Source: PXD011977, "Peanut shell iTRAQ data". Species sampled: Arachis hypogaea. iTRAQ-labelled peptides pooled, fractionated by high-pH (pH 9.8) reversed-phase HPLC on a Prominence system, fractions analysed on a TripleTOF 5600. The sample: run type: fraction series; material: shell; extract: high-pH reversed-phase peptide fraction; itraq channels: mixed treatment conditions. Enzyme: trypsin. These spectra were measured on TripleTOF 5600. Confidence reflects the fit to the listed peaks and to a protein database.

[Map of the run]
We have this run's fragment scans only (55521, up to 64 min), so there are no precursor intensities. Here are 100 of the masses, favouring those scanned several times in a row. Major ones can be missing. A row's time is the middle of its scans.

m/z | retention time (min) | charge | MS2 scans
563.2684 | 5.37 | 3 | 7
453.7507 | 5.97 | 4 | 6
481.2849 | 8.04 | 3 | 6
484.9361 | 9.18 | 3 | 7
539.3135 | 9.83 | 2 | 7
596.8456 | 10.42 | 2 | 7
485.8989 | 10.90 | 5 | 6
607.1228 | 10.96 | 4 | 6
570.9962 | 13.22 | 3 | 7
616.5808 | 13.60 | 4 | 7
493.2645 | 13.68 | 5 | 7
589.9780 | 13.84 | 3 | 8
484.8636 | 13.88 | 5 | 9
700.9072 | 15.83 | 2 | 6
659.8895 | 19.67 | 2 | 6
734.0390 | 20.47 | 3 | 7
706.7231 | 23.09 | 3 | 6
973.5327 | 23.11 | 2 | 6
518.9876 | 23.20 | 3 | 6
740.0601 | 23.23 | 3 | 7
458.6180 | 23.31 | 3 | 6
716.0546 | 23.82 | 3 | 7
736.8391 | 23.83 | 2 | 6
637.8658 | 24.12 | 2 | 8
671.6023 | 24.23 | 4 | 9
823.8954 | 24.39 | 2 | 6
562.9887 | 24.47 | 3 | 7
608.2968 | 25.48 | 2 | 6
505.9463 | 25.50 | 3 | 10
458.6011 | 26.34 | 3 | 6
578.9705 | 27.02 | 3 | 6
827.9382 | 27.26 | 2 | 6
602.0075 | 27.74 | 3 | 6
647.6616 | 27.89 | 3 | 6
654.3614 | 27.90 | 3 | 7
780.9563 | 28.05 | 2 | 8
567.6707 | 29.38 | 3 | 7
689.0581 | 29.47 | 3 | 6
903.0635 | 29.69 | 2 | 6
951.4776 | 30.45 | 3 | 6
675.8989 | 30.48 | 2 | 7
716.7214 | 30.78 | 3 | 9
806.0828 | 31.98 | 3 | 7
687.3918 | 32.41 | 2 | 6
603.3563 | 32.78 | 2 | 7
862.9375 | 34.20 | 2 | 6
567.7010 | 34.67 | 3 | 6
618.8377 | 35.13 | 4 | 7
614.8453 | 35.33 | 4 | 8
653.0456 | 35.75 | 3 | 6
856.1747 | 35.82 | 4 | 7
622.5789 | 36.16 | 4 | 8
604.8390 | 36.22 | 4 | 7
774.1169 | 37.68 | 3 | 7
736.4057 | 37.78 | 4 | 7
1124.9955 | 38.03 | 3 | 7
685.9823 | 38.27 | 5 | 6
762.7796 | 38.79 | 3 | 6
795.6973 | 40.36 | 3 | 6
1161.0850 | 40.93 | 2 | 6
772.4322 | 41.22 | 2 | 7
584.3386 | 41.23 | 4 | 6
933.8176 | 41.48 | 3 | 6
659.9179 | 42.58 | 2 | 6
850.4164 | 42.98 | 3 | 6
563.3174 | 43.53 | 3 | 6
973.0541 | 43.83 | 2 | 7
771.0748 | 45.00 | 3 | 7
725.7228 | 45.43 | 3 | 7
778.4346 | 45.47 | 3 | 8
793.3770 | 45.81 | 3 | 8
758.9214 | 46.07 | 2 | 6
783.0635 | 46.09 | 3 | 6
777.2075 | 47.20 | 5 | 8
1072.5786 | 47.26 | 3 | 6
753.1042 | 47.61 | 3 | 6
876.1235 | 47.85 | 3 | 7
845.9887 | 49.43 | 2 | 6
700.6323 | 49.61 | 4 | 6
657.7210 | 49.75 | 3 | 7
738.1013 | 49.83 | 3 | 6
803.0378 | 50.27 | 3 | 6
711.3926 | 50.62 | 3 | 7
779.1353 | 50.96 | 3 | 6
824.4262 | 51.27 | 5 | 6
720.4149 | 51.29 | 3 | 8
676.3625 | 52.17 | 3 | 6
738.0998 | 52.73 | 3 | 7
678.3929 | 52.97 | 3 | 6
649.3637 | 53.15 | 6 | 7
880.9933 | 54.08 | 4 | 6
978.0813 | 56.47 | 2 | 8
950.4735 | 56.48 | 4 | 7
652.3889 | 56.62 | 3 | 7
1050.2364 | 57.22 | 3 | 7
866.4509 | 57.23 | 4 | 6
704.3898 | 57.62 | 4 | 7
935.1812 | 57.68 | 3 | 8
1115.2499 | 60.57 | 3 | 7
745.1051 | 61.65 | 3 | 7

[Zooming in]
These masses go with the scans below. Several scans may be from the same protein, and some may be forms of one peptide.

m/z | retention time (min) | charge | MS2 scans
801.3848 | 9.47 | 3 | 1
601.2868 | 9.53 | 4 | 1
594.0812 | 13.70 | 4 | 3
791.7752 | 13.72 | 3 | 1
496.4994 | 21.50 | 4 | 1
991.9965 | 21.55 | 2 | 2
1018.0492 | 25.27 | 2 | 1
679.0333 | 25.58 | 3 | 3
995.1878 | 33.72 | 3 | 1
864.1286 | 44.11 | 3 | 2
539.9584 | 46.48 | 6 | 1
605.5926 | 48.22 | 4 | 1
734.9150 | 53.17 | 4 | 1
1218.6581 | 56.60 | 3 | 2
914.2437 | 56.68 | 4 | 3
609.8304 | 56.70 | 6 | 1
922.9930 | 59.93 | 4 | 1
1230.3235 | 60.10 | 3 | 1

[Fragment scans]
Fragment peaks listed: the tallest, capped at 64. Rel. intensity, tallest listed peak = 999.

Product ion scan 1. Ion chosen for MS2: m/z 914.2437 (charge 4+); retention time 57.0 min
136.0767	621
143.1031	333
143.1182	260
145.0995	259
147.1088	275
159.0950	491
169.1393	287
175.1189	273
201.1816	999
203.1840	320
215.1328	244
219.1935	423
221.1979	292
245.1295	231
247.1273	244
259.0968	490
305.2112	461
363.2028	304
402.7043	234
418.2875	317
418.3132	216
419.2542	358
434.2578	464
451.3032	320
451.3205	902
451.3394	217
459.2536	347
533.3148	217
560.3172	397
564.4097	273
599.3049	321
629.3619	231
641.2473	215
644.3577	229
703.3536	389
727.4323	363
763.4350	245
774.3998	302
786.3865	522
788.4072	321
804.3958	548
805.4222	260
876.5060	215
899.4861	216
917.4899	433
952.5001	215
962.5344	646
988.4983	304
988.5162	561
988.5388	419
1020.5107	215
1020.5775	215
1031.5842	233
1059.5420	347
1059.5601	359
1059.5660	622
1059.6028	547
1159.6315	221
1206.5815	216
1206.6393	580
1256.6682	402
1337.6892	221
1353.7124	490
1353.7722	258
Ion assignments: 451.3205 y1 | 1059.5660 y18-NH3²⁺ | 136.0767 immonium Y | 1206.6393 b9 | 988.5162 b7 | 804.3958 b5 | 786.3865 b5-H2O | 1353.7124 y9 | 434.2578 b1 | 305.2112 cleaved tag | 917.4899 b6 | 1256.6682 y8 | 703.3536 b4 | 727.4323 y3 | 1059.5601 b8 | 363.2028 int PPPA | 1159.6315 y7 | 899.4861 b6-H2O
Top candidate: (itraq8)-EGPDTIAAFIAEPVMGAGGVIPPPATYFEK(itraq8) [good]
Source protein: Uncharacterized protein (Ahy_A03g016212, A0A445E2J6)

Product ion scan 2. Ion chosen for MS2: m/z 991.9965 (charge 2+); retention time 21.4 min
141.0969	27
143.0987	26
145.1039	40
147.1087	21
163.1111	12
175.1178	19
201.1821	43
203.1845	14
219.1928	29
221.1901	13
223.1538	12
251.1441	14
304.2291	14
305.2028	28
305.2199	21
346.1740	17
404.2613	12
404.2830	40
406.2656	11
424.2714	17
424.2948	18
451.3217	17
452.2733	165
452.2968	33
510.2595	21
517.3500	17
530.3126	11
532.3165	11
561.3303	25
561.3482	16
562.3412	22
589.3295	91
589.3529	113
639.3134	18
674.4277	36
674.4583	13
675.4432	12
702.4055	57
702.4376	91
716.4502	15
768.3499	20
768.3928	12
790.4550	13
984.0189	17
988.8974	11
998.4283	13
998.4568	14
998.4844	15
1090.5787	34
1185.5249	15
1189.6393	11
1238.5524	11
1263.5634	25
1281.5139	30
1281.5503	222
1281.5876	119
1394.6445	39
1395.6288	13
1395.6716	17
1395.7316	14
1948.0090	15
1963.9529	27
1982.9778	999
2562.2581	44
Ion assignments: 1281.5503 y11 | 452.2733 b1 | 702.4376 b3 | 589.3295 b2 | 1394.6445 y12 | 674.4277 a3 | 1263.5634 y11-H2O | 510.2595 y4 | 768.3499 y6 | 175.1178 y1 | 639.3134 y5 | 346.1740 y3-NH3 | 561.3482 a2 | 998.4283 y8
Top candidate: (itraq8)-FHLPGETEEEFSTR [firm]
Source protein: Uncharacterized protein (Ahy_A03g016212, A0A445E2J6)

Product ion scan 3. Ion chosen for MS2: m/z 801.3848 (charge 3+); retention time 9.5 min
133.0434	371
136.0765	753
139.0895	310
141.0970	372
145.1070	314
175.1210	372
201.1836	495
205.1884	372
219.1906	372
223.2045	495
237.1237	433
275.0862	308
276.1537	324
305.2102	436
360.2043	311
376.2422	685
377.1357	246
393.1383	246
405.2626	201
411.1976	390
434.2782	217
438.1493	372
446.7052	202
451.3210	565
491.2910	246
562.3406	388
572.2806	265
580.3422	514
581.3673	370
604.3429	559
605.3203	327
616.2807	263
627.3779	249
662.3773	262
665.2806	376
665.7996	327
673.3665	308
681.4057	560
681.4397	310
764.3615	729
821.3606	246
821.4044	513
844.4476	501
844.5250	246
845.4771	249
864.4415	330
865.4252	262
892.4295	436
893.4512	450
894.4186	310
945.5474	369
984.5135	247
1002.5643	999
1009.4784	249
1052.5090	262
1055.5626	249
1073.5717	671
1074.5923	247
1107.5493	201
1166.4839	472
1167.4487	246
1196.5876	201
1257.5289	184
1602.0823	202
Ion assignments: 136.0765 immonium Y | 764.3615 b5 | 1073.5717 y7 | 451.3210 y1 | 681.4057 y3 | 604.3429 b4 | 1166.4839 b9 | 305.2102 cleaved tag | 892.4295 b7 | 562.3406 y2-H2O | 133.0434 immonium C(cam) | 1055.5626 y7-H2O | 984.5135 y6-H2O
Top candidate: (itraq8)-AGGNC(cam)GAC(cam)NYAGTYTEK(itraq8) [good]
Source protein: Beta-galactosidase (Ahy_B03g065704, A0A445A266)

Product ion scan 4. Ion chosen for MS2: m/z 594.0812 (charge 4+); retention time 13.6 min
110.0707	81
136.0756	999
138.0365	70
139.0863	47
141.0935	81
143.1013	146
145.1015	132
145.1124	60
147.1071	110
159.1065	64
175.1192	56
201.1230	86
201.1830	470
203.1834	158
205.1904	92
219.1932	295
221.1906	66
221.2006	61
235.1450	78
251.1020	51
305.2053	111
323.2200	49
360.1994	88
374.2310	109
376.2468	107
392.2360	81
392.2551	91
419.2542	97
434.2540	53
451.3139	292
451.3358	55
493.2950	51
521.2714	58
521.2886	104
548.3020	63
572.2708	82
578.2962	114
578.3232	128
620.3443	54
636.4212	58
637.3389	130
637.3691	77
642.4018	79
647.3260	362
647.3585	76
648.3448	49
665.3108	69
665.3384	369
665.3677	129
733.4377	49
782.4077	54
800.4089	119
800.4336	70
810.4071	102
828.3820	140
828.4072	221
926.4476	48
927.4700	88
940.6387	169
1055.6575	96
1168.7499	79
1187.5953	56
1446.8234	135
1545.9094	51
Ion assignments: 136.0756 immonium Y | 665.3384 b4 | 647.3260 b4-H2O | 451.3139 y1 | 828.4072 b5 | 940.6387 y3 | 1446.8234 y7 | 800.4089 a5 | 521.2886 b2 | 810.4071 b5-H2O | 1055.6575 y4 | 927.4700 b6 | 642.4018 y6²⁺ | 1168.7499 y5 | 251.1020 int SY | 1545.9094 y8 | 493.2950 a2
Top candidate: (itraq8)-SEGSYVYDIN(deam)GK(itraq8)K(itraq8) [firm]
Source protein: Uncharacterized protein (Ahy_A03g016212, A0A445E2J6)

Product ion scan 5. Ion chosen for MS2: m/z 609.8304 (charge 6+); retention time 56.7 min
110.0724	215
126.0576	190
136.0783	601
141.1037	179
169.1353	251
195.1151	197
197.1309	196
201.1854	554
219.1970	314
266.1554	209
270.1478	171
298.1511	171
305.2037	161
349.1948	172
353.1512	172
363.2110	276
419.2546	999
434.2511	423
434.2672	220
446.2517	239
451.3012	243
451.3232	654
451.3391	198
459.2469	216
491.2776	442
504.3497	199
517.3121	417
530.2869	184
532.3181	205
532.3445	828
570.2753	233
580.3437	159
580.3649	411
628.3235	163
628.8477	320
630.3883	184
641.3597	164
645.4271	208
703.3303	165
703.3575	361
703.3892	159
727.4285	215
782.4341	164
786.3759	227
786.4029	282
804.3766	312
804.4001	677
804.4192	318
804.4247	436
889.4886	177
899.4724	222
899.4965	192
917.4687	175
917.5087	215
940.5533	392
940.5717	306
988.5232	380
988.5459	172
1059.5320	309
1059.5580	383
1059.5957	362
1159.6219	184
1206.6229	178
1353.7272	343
Same neutral mass as scan 1, at another charge and at about the same time. Shared peaks include that scan's b5, b7, b8, b9, y1, y3, y7 and y9.
Ion assignments: 804.4001 b5 | 451.3232 y1 | 136.0783 immonium Y | 491.2776 b2 | 434.2511 b1 | 580.3649 y2 | 1059.5580 b8 | 988.5232 b7 | 703.3575 b4 | 1353.7272 y9 | 628.8477 y8²⁺ | 786.4029 b5-H2O | 899.4724 b6-H2O | 727.4285 y3 | 1159.6219 y7 | 1206.6229 b9
Top candidate: (itraq8)-EGPDTIAAFIAEPVMGAGGVIPPPATYFEK(itraq8) [good]
Source protein: Uncharacterized protein (Ahy_A03g016212, A0A445E2J6)
Probable second peptide in the scan: (itraq8)-NLILQGDAHIDPNVLQLTR [z=4] - 517.3121 y4 | 630.3883 y5 | 645.4271 b3 | 940.5533 y8

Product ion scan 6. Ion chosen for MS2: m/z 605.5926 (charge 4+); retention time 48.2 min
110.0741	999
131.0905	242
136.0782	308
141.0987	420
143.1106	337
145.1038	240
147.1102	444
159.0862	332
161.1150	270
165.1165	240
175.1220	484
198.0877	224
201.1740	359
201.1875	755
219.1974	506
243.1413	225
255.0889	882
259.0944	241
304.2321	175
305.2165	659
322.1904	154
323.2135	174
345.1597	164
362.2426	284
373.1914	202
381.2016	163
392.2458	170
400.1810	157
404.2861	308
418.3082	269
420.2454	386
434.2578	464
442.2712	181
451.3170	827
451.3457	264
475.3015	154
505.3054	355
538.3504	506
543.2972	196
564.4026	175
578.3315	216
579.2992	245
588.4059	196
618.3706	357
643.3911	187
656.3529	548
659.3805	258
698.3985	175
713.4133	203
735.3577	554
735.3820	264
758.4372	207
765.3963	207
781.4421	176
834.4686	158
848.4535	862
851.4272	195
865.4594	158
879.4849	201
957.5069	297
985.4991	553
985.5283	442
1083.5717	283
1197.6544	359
Ion assignments: 110.0741 immonium H | 848.4535 b4 | 451.3170 y1 | 735.3577 b3 | 985.4991 b5 | 656.3529 b8²⁺ | 538.3504 y2 | 420.2454 b1 | 1197.6544 b7 | 957.5069 a5 | 659.3805 y9-H2O²⁺ | 578.3315 a2 | 781.4421 y4 | 392.2458 a1 | 865.4594 y5-NH3 | 834.4686 y12-NH3²⁺
Top candidate: (itraq8)-DWELHVLNLLTNESK(itraq8) [firm]
Source protein: Dipeptidyl peptidase (Ahy_A08g038010, A0A445BSD1)

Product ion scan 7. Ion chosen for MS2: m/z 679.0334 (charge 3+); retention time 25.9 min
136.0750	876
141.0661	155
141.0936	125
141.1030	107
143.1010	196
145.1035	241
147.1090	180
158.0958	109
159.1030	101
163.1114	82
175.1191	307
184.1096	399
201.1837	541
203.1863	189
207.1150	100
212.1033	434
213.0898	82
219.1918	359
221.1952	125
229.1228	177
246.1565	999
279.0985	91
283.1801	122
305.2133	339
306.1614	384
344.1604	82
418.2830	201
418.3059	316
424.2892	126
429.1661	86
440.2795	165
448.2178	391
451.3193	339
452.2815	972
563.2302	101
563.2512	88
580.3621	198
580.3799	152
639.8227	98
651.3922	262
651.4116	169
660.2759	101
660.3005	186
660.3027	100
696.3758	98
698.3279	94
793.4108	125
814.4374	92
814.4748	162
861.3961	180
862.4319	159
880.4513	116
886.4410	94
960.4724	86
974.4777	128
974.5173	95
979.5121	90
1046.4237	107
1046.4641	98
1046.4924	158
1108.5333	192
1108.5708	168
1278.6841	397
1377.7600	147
Ion assignments: 452.2815 b1 | 136.0750 immonium Y | 305.2133 cleaved tag | 451.3193 y1 | 651.3922 y3 | 580.3621 y2 | 1108.5333 b7 | 814.4748 y4 | 862.4319 b5-H2O | 424.2892 a1 | 793.4108 b4 | 880.4513 b5 | 979.5121 b6 | 429.1661 int PEN(deam)S
Top candidate: (itraq8)-FPEN(deam)SVELYAEK(itraq8) [firm]
Source protein: a variant or close relative of 40S ribosomal protein S3 (Ahy_A01g001693, A0A0A6ZDX8)

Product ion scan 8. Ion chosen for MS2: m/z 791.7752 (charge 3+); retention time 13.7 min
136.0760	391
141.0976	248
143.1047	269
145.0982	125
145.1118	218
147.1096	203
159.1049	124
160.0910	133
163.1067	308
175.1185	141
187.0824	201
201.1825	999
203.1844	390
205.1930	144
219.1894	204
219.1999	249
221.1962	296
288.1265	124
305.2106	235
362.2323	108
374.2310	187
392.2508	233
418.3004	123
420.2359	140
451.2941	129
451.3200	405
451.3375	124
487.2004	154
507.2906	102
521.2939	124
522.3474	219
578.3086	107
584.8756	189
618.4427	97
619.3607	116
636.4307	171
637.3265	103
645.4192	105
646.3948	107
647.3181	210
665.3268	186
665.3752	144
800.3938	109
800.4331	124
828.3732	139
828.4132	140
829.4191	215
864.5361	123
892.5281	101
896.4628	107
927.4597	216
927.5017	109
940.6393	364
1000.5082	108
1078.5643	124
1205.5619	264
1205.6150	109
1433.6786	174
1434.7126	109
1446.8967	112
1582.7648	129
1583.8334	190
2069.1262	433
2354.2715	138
Same neutral mass as scan 4, in a different charge state and at about the same time. Shared peaks include scan 4's b2, b5, b6, y1 and y3.
Ion assignments: 451.3200 y1 | 136.0760 immonium Y | 940.6393 y3 | 1205.5619 b8 | 305.2106 cleaved tag | 392.2508 b1 | 927.4597 b6 | 647.3181 b4-H2O | 584.8756 y5²⁺ | 1433.6786 b10 | 828.4132 b5 | 521.2939 b2 | 578.3086 b3
Top candidate: (itraq8)-SEGSYVYDIN(deam)GK(itraq8)K(itraq8) [firm]
Source protein: Uncharacterized protein (Ahy_A03g016212, A0A445E2J6)

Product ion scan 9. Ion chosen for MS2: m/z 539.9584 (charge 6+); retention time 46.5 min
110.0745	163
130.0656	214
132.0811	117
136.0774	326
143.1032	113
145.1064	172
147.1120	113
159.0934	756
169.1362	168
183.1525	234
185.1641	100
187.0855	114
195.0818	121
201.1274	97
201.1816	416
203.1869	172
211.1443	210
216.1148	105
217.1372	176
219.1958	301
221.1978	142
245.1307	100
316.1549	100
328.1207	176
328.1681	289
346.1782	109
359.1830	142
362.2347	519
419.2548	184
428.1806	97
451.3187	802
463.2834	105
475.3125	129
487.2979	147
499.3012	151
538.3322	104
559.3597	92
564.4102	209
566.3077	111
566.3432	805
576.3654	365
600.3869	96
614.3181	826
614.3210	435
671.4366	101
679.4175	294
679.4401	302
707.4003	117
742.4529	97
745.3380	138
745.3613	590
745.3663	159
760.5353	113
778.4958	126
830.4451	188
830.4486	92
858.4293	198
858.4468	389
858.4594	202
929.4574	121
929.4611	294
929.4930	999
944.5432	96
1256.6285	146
Ion assignments: 929.4930 b6 | 566.3432 y2 | 451.3187 y1 | 159.0934 immonium W | 745.3613 b4 | 362.2347 b1 | 614.3210 b3 | 858.4468 b5 | 679.4401 y3 | 328.1681 int PFT-H2O | 499.3012 b2 | 1256.6285 b9-H2O | 778.4958 y4 | 346.1782 int PFT | 830.4486 a5
Top candidate: (itraq8)-GHDMLAPFTAGWQTTDVNPLVIDK(itraq8) [good]
Source protein: Uncharacterized protein (Ahy_A03g016212, A0A445E2J6)

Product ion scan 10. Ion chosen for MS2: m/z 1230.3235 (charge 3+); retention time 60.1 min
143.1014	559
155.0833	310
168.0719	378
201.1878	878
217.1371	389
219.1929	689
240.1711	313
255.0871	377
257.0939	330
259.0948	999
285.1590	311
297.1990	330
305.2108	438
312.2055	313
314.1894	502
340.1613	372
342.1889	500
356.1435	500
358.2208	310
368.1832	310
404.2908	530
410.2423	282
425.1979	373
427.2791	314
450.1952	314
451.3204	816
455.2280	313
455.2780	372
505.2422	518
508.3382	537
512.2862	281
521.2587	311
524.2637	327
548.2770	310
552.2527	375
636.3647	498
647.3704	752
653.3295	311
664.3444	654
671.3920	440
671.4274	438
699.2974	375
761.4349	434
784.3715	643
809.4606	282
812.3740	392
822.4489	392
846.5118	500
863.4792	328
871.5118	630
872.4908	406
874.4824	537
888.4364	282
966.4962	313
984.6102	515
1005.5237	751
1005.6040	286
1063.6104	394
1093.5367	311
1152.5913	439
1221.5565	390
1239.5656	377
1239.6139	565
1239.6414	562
Ion assignments: 451.3204 y1 | 647.3704 b4 | 1005.5237 b7 | 871.5118 y5 | 1239.6139 b9 | 508.3382 y2 | 874.4824 b6 | 984.6102 y6 | 356.1435 int PEE | 671.3920 y3 | 1152.5913 b8 | 305.2108 cleaved tag
Top candidate: (itraq8)-VAGDNIMM(ox)SPPFIISPEEVDELISIYGK(itraq8) [good]; else (itraq8)-VAGDNIM(ox)MSPPFIISPEEVDELISIYGK(itraq8) [speculative]
Source protein: Uncharacterized protein (Ahy_A03g016212, A0A445E2J6)

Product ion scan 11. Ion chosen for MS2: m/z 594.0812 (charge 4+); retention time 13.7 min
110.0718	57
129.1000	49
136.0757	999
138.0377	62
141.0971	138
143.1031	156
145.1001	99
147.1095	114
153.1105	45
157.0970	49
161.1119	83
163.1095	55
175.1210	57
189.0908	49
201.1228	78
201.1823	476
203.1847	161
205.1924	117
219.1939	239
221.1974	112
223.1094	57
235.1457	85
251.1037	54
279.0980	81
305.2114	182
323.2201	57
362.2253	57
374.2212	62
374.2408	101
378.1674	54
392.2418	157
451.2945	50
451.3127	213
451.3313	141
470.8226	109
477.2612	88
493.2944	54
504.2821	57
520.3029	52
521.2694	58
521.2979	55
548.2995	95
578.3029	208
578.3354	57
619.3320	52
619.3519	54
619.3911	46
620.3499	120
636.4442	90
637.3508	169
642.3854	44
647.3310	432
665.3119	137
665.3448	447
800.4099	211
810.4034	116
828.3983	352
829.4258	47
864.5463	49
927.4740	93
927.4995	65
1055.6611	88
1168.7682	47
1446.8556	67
Same precursor as scan 4 and at about the same time. Recurring here: scan 4's b4, b5, b6, y1, y4 and y5.
Ion assignments: 136.0757 immonium Y | 665.3448 b4 | 647.3310 b4-H2O | 828.3983 b5 | 451.3127 y1 | 800.4099 a5 | 578.3029 b3 | 305.2114 cleaved tag | 392.2418 b1 | 810.4034 b5-H2O | 470.8226 y3²⁺ | 927.4740 b6 | 1055.6611 y4 | 279.0980 int YD | 1446.8556 y7 | 493.2944 a2 | 251.1037 int SY | 1168.7682 y5 | 642.3854 y6²⁺
Top candidate: (itraq8)-SEGSYVYDIN(deam)GK(itraq8)K(itraq8) [firm]
Source protein: Uncharacterized protein (Ahy_A03g016212, A0A445E2J6)

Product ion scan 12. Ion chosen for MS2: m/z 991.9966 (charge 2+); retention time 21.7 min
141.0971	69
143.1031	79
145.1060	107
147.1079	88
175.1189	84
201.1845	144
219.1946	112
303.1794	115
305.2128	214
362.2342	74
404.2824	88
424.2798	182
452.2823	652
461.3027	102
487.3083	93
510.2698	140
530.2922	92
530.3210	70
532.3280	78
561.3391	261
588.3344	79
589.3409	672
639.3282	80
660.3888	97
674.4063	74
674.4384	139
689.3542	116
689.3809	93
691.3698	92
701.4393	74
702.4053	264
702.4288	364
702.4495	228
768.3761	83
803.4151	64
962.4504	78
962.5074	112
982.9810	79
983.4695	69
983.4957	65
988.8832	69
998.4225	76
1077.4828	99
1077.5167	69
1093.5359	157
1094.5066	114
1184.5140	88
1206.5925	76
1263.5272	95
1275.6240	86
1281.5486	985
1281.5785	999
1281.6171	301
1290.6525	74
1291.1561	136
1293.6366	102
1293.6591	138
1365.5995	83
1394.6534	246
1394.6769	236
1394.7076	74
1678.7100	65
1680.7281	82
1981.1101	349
The same precursor as scan 2 and at about the same time. Recurring here: scan 2's b1, b2, b3, y1, y4, y11 and y12.
Ion assignments: 1281.5486 y11 | 589.3409 b2 | 452.2823 b1 | 702.4288 b3 | 561.3391 a2 | 1394.6534 y12 | 305.2128 cleaved tag | 424.2798 a1 | 510.2698 y4 | 674.4384 a3 | 1184.5140 y10 | 175.1189 y1 | 982.9810 prec-H2O²⁺ | 983.4695 prec-NH3²⁺
Top candidate: (itraq8)-FHLPGETEEEFSTR [good]
Source protein: Uncharacterized protein (Ahy_A03g016212, A0A445E2J6)

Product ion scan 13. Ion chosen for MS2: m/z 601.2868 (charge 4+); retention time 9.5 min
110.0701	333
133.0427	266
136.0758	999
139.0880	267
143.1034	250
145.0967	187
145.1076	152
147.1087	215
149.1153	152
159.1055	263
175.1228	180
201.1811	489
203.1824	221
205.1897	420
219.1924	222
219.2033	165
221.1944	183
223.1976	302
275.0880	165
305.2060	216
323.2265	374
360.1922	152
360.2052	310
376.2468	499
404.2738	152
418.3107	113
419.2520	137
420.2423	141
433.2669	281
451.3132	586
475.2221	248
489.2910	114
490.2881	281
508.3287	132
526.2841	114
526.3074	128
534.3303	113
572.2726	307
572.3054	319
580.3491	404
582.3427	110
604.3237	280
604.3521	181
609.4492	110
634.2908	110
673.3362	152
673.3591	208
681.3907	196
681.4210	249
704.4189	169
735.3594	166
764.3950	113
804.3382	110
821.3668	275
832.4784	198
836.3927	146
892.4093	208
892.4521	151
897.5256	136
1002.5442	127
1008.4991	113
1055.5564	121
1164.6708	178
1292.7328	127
Same neutral mass as scan 3, in a different charge state and at about the same time. Recurring here: scan 3's b7, y1 and y3.
Ion assignments: 136.0758 immonium Y | 451.3132 y1 | 376.2468 b1 | 580.3491 y2 | 490.2881 b3 | 433.2669 b2 | 604.3237 b4 | 821.3668 b6 | 133.0427 immonium C(cam) | 681.4210 y3 | 892.4093 b7 | 1002.5442 y6 | 1055.5564 y7-H2O | 804.3382 b6-NH3
Top candidate: (itraq8)-AGGNC(cam)GAC(cam)NYAGTYTEK(itraq8) [firm]
Source protein: Beta-galactosidase (Ahy_B03g065704, A0A445A266)

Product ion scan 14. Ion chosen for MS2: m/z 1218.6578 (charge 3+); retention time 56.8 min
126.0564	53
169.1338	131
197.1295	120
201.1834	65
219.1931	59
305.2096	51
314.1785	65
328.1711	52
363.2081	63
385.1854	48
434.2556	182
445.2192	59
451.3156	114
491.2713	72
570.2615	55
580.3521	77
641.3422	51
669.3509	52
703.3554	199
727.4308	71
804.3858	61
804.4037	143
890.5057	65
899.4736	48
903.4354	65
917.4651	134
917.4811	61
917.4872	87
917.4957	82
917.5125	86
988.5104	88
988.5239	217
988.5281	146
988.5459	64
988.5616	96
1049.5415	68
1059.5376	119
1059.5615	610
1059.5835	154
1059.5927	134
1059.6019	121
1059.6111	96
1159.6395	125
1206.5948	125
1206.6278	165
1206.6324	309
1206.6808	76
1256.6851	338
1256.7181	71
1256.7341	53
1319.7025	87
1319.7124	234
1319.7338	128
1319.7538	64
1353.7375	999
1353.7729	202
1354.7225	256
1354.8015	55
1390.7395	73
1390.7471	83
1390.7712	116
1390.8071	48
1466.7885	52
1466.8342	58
The same neutral mass as scan 1, in a different charge state and at about the same time. Shared peaks include scan 1's b7, b8, b9, y1, y3, y7, y8 and y9.
Ion assignments: 1353.7375 y9 | 1059.5615 b8 | 1256.6851 y8 | 1206.6324 b9 | 1319.7124 b10 | 988.5239 b7 | 703.3554 b4 | 434.2556 b1 | 804.4037 b5 | 169.1338 int PV-CO | 1159.6395 y7 | 197.1295 int PV | 451.3156 y1 | 917.4872 b6 | 1390.7471 b11 | 580.3521 y2 | 491.2713 b2 | 727.4308 y3 | 1466.8342 y10 | 328.1711 int PVM | 899.4736 b6-H2O
Top candidate: (itraq8)-EGPDTIAAFIAEPVMGAGGVIPPPATYFEK(itraq8) [firm]
Source protein: Uncharacterized protein (Ahy_A03g016212, A0A445E2J6)

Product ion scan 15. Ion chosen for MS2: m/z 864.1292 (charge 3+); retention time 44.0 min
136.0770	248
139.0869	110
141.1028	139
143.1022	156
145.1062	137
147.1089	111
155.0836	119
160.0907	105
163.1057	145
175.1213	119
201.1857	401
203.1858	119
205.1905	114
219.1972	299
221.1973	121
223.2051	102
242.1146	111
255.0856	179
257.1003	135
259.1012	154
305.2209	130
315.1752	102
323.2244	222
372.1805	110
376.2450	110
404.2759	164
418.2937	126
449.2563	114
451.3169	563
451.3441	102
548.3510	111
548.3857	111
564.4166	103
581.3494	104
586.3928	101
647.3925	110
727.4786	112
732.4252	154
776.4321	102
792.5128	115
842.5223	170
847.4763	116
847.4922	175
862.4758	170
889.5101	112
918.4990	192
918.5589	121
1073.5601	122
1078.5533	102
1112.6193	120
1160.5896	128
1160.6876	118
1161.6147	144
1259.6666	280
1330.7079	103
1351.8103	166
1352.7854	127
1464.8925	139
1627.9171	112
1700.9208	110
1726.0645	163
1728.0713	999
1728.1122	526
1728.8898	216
Ion assignments: 1259.6666 y12 | 918.4990 b6 | 842.5223 y8 | 1160.5896 y11 | 1073.5601 y10 | 175.1213 y1 | 847.4763 b5 | 727.4786 y7 | 647.3925 b3 | 776.4321 b4 | 1078.5533 b7
Top candidate: (itraq8)-TQLEAAC(cam)PGVVSC(cam)ADILALAAR [good]
Source protein: Cationic peroxidase 2 (PNC2, P22196)

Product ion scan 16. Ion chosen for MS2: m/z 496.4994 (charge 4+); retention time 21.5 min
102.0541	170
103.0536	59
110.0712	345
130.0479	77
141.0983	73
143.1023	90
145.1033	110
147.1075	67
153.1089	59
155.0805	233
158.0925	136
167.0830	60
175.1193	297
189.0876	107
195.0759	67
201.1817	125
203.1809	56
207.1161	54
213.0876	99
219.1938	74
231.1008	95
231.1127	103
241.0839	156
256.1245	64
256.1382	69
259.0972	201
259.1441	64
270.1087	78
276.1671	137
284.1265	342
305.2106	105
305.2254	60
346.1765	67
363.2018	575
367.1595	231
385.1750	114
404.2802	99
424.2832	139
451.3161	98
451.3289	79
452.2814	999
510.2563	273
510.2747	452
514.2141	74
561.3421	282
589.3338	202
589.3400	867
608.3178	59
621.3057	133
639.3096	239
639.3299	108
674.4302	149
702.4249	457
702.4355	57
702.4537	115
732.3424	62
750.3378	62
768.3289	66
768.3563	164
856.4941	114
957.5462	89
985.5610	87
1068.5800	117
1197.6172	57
The same neutral mass as scan 2, in a different charge state and at about the same time. Shared peaks include that scan's b1, b2, b3, y1, y5 and y6.
Ion assignments: 452.2814 b1 | 589.3400 b2 | 363.2018 y3 | 702.4249 b3 | 110.0712 immonium H | 284.1265 int PGE | 175.1193 y1 | 561.3421 a2 | 639.3096 y5 | 155.0805 int PG | 102.0541 immonium E | 768.3563 y6 | 674.4302 a3 | 424.2832 a1 | 276.1671 y2 | 158.0925 y1-NH3 | 621.3057 y5-H2O | 1068.5800 b7-H2O | 385.1750 int PGET | 856.4941 b5 | 189.0876 int ST | 305.2106 cleaved tag | 514.2141 int PGETE | 346.1765 y3-NH3 | 259.1441 y2-NH3 | 750.3378 y6-H2O | 608.3178 b8²⁺ | 1197.6172 b8-H2O
Top candidate: (itraq8)-FHLPGETEEEFSTR [firm]
Source protein: Uncharacterized protein (Ahy_A03g016212, A0A445E2J6)

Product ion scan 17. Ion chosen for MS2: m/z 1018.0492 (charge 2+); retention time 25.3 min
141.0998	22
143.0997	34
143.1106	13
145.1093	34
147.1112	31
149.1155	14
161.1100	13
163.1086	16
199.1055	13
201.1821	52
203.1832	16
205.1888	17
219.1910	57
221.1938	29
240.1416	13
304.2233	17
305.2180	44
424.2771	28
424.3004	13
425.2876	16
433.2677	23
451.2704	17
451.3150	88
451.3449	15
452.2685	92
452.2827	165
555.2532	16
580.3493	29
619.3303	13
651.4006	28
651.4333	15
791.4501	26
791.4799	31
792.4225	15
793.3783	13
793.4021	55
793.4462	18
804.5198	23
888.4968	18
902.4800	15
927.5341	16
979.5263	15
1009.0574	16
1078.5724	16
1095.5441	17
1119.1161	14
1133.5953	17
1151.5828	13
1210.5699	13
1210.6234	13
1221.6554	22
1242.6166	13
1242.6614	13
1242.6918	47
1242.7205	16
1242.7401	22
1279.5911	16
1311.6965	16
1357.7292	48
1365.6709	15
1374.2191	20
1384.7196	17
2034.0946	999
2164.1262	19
The same neutral mass as scan 7, at another charge. The peaks in common include that scan's b1, b4, y1, y2 and y3.
Ion assignments: 452.2827 b1 | 451.3150 y1 | 793.4021 b4 | 1357.7292 y9 | 1242.6918 y8 | 580.3493 y2 | 651.4006 y3 | 1384.7196 b9 | 1009.0574 prec-H2O²⁺ | 927.5341 y5 | 792.4225 y11²⁺
Top candidate: (itraq8)-FPEN(deam)SVELYAEK(itraq8) [firm]
Source protein: a variant or close relative of 40S ribosomal protein S3 (Ahy_A01g001693, A0A0A6ZDX8)

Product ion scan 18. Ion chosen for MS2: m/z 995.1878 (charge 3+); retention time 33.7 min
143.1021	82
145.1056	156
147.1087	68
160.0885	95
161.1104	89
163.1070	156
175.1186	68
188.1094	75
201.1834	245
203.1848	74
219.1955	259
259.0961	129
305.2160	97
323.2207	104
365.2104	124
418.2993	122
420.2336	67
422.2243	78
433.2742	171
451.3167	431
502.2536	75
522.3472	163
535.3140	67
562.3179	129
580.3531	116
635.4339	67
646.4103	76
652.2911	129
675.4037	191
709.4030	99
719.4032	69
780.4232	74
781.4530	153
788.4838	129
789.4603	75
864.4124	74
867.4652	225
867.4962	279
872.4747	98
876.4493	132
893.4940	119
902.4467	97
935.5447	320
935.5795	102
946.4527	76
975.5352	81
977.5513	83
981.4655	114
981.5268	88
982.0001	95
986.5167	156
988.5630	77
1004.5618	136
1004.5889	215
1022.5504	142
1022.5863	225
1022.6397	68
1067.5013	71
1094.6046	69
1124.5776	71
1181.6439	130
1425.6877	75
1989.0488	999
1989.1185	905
Ion assignments: 451.3167 y1 | 935.5447 b5 | 1022.5863 b6 | 867.4652 y5 | 675.4037 b3 | 433.2742 b1 | 1004.5618 b6-H2O | 1181.6439 y8 | 788.4838 b4 | 562.3179 b2 | 580.3531 y2 | 981.4655 y16²⁺ | 709.4030 y3 | 1425.6877 y10 | 1094.6046 y7
Top candidate: (itraq8)-QELLFSPPDGGLDESNISAEEK(itraq8) [firm]
Source protein: Dipeptidyl peptidase (Ahy_A08g038010, A0A445BSD1)

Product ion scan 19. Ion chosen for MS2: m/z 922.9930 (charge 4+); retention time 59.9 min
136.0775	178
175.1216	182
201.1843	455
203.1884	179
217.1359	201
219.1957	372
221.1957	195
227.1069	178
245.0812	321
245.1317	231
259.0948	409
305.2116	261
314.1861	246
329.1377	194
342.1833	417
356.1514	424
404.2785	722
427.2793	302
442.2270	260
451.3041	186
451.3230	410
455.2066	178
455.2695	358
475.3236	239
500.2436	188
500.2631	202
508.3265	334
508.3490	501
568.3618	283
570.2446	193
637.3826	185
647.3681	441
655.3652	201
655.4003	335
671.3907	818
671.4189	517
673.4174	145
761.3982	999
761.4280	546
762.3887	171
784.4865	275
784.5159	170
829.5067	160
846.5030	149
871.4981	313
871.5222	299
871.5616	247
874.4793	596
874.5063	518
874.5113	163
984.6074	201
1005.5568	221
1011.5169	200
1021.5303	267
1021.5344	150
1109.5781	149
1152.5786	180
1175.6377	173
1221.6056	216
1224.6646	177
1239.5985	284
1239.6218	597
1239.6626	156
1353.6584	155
The same neutral mass as scan 10, in a different charge state and at about the same time. A modification may sit on another residue here, which would move the fragments between the two sites. Shared peaks include that scan's b4, b8, b9, y1, y2, y3, y5 and y6.
Ion assignments: 761.3982 b5 | 671.3907 y3 | 404.2785 b1 | 874.5063 b6 | 508.3490 y2 | 647.3681 b4 | 342.1833 int PPF | 451.3230 y1 | 455.2695 int PPFI | 871.5222 y5 | 1239.5985 b9 | 784.4865 y4 | 1021.5303 b7 | 305.2116 cleaved tag | 475.3236 b2 | 1221.6056 b9-H2O | 984.6074 y6 | 570.2446 int PEEVD | 1152.5786 b8 | 136.0775 immonium Y | 846.5030 a6
Top candidate: (itraq8)-VAGDNIM(ox)MSPPFIISPEEVDELISIYGK(itraq8) [good]
Source protein: Uncharacterized protein (Ahy_A03g016212, A0A445E2J6)

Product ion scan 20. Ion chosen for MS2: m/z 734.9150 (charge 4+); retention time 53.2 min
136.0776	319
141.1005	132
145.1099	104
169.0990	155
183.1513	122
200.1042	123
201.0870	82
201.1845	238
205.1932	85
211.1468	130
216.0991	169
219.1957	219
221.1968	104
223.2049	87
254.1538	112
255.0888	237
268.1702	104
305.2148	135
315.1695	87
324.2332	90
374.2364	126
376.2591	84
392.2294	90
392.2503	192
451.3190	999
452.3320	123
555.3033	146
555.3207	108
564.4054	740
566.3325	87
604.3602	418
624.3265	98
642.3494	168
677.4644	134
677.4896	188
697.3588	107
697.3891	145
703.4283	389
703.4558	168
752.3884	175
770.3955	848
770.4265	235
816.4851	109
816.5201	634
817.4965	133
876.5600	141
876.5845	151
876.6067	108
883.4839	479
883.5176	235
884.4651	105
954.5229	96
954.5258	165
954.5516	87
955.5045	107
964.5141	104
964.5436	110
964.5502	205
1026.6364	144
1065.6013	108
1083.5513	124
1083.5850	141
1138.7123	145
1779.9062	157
Ion assignments: 451.3190 y1 | 770.3955 b4 | 564.4054 y2 | 883.4839 b5 | 136.0776 immonium Y | 392.2503 b1 | 677.4896 y3 | 752.3884 b4-H2O | 216.0991 int SQ | 642.3494 b3 | 1779.9062 b14-H2O | 876.5845 y5 | 555.3033 b2 | 1138.7123 y7 | 305.2148 cleaved tag | 1083.5513 b7 | 200.1042 int AQ | 624.3265 b3-H2O | 954.5229 b6 | 315.1695 int TNV | 201.0870 int AE
Top candidate: (itraq8)-SYSQLAEETGLTNVYVAQLLK(itraq8) as its M+1 isotope [good]
Source protein: Cyanate hydratase (CYN, A0A445C853)

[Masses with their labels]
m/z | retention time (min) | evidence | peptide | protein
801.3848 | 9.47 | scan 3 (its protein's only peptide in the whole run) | (itraq8)-AGGNC(cam)GAC(cam)NYAGTYTEK(itraq8) | Beta-galactosidase (A0A445A266) (rests on one peptide)
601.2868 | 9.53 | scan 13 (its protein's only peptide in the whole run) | (itraq8)-AGGNC(cam)GAC(cam)NYAGTYTEK(itraq8) | Beta-galactosidase (A0A445A266) (rests on one peptide)
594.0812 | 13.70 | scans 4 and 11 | (itraq8)-SEGSYVYDIN(deam)GK(itraq8)K(itraq8) | Uncharacterized protein (A0A445E2J6)
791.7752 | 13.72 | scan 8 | (itraq8)-SEGSYVYDIN(deam)GK(itraq8)K(itraq8) | Uncharacterized protein (A0A445E2J6)
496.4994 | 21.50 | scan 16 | (itraq8)-FHLPGETEEEFSTR | Uncharacterized protein (A0A445E2J6)
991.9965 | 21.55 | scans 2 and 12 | (itraq8)-FHLPGETEEEFSTR | Uncharacterized protein (A0A445E2J6)
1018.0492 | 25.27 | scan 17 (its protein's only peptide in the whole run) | (itraq8)-FPEN(deam)SVELYAEK(itraq8) | a variant or close relative of 40S ribosomal protein S3 (A0A0A6ZDX8) (rests on one peptide)
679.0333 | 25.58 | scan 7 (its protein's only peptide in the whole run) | (itraq8)-FPEN(deam)SVELYAEK(itraq8) | a variant or close relative of 40S ribosomal protein S3 (A0A0A6ZDX8) (rests on one peptide)
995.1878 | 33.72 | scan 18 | (itraq8)-QELLFSPPDGGLDESNISAEEK(itraq8) | Dipeptidyl peptidase (A0A445BSD1)
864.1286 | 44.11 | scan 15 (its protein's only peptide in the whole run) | (itraq8)-TQLEAAC(cam)PGVVSC(cam)ADILALAAR | PNC2 (rests on one peptide)
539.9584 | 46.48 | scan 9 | (itraq8)-GHDMLAPFTAGWQTTDVNPLVIDK(itraq8) | Uncharacterized protein (A0A445E2J6)
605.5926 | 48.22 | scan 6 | (itraq8)-DWELHVLNLLTNESK(itraq8) | Dipeptidyl peptidase (A0A445BSD1)
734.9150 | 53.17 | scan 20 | (itraq8)-SYSQLAEETGLTNVYVAQLLK(itraq8) as its M+1 isotope | CYN
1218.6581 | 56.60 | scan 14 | (itraq8)-EGPDTIAAFIAEPVMGAGGVIPPPATYFEK(itraq8) | Uncharacterized protein (A0A445E2J6)
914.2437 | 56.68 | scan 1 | (itraq8)-EGPDTIAAFIAEPVMGAGGVIPPPATYFEK(itraq8) | Uncharacterized protein (A0A445E2J6)
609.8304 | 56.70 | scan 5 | (itraq8)-EGPDTIAAFIAEPVMGAGGVIPPPATYFEK(itraq8) | Uncharacterized protein (A0A445E2J6)
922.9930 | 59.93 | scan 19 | (itraq8)-VAGDNIM(ox)MSPPFIISPEEVDELISIYGK(itraq8) | Uncharacterized protein (A0A445E2J6)
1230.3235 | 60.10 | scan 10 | (itraq8)-VAGDNIMM(ox)SPPFIISPEEVDELISIYGK(itraq8) (site uncertain) | Uncharacterized protein (A0A445E2J6)

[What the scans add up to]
- Scans 1, 2, 4, 5, 8, 9, 10, 11, 12, 14, 16 and 19: 5 peptides of Uncharacterized protein (Ahy_A03g016212, A0A445E2J6). These scans cover residues 62-98, 239-252, 264-293 and 468-495 of its 512 residues.
- Scans 6 and 18: 2 peptides of Dipeptidyl peptidase (Ahy_A08g038010, A0A445BSD1). These scans cover residues 113-134 and 209-223 of its 797 residues.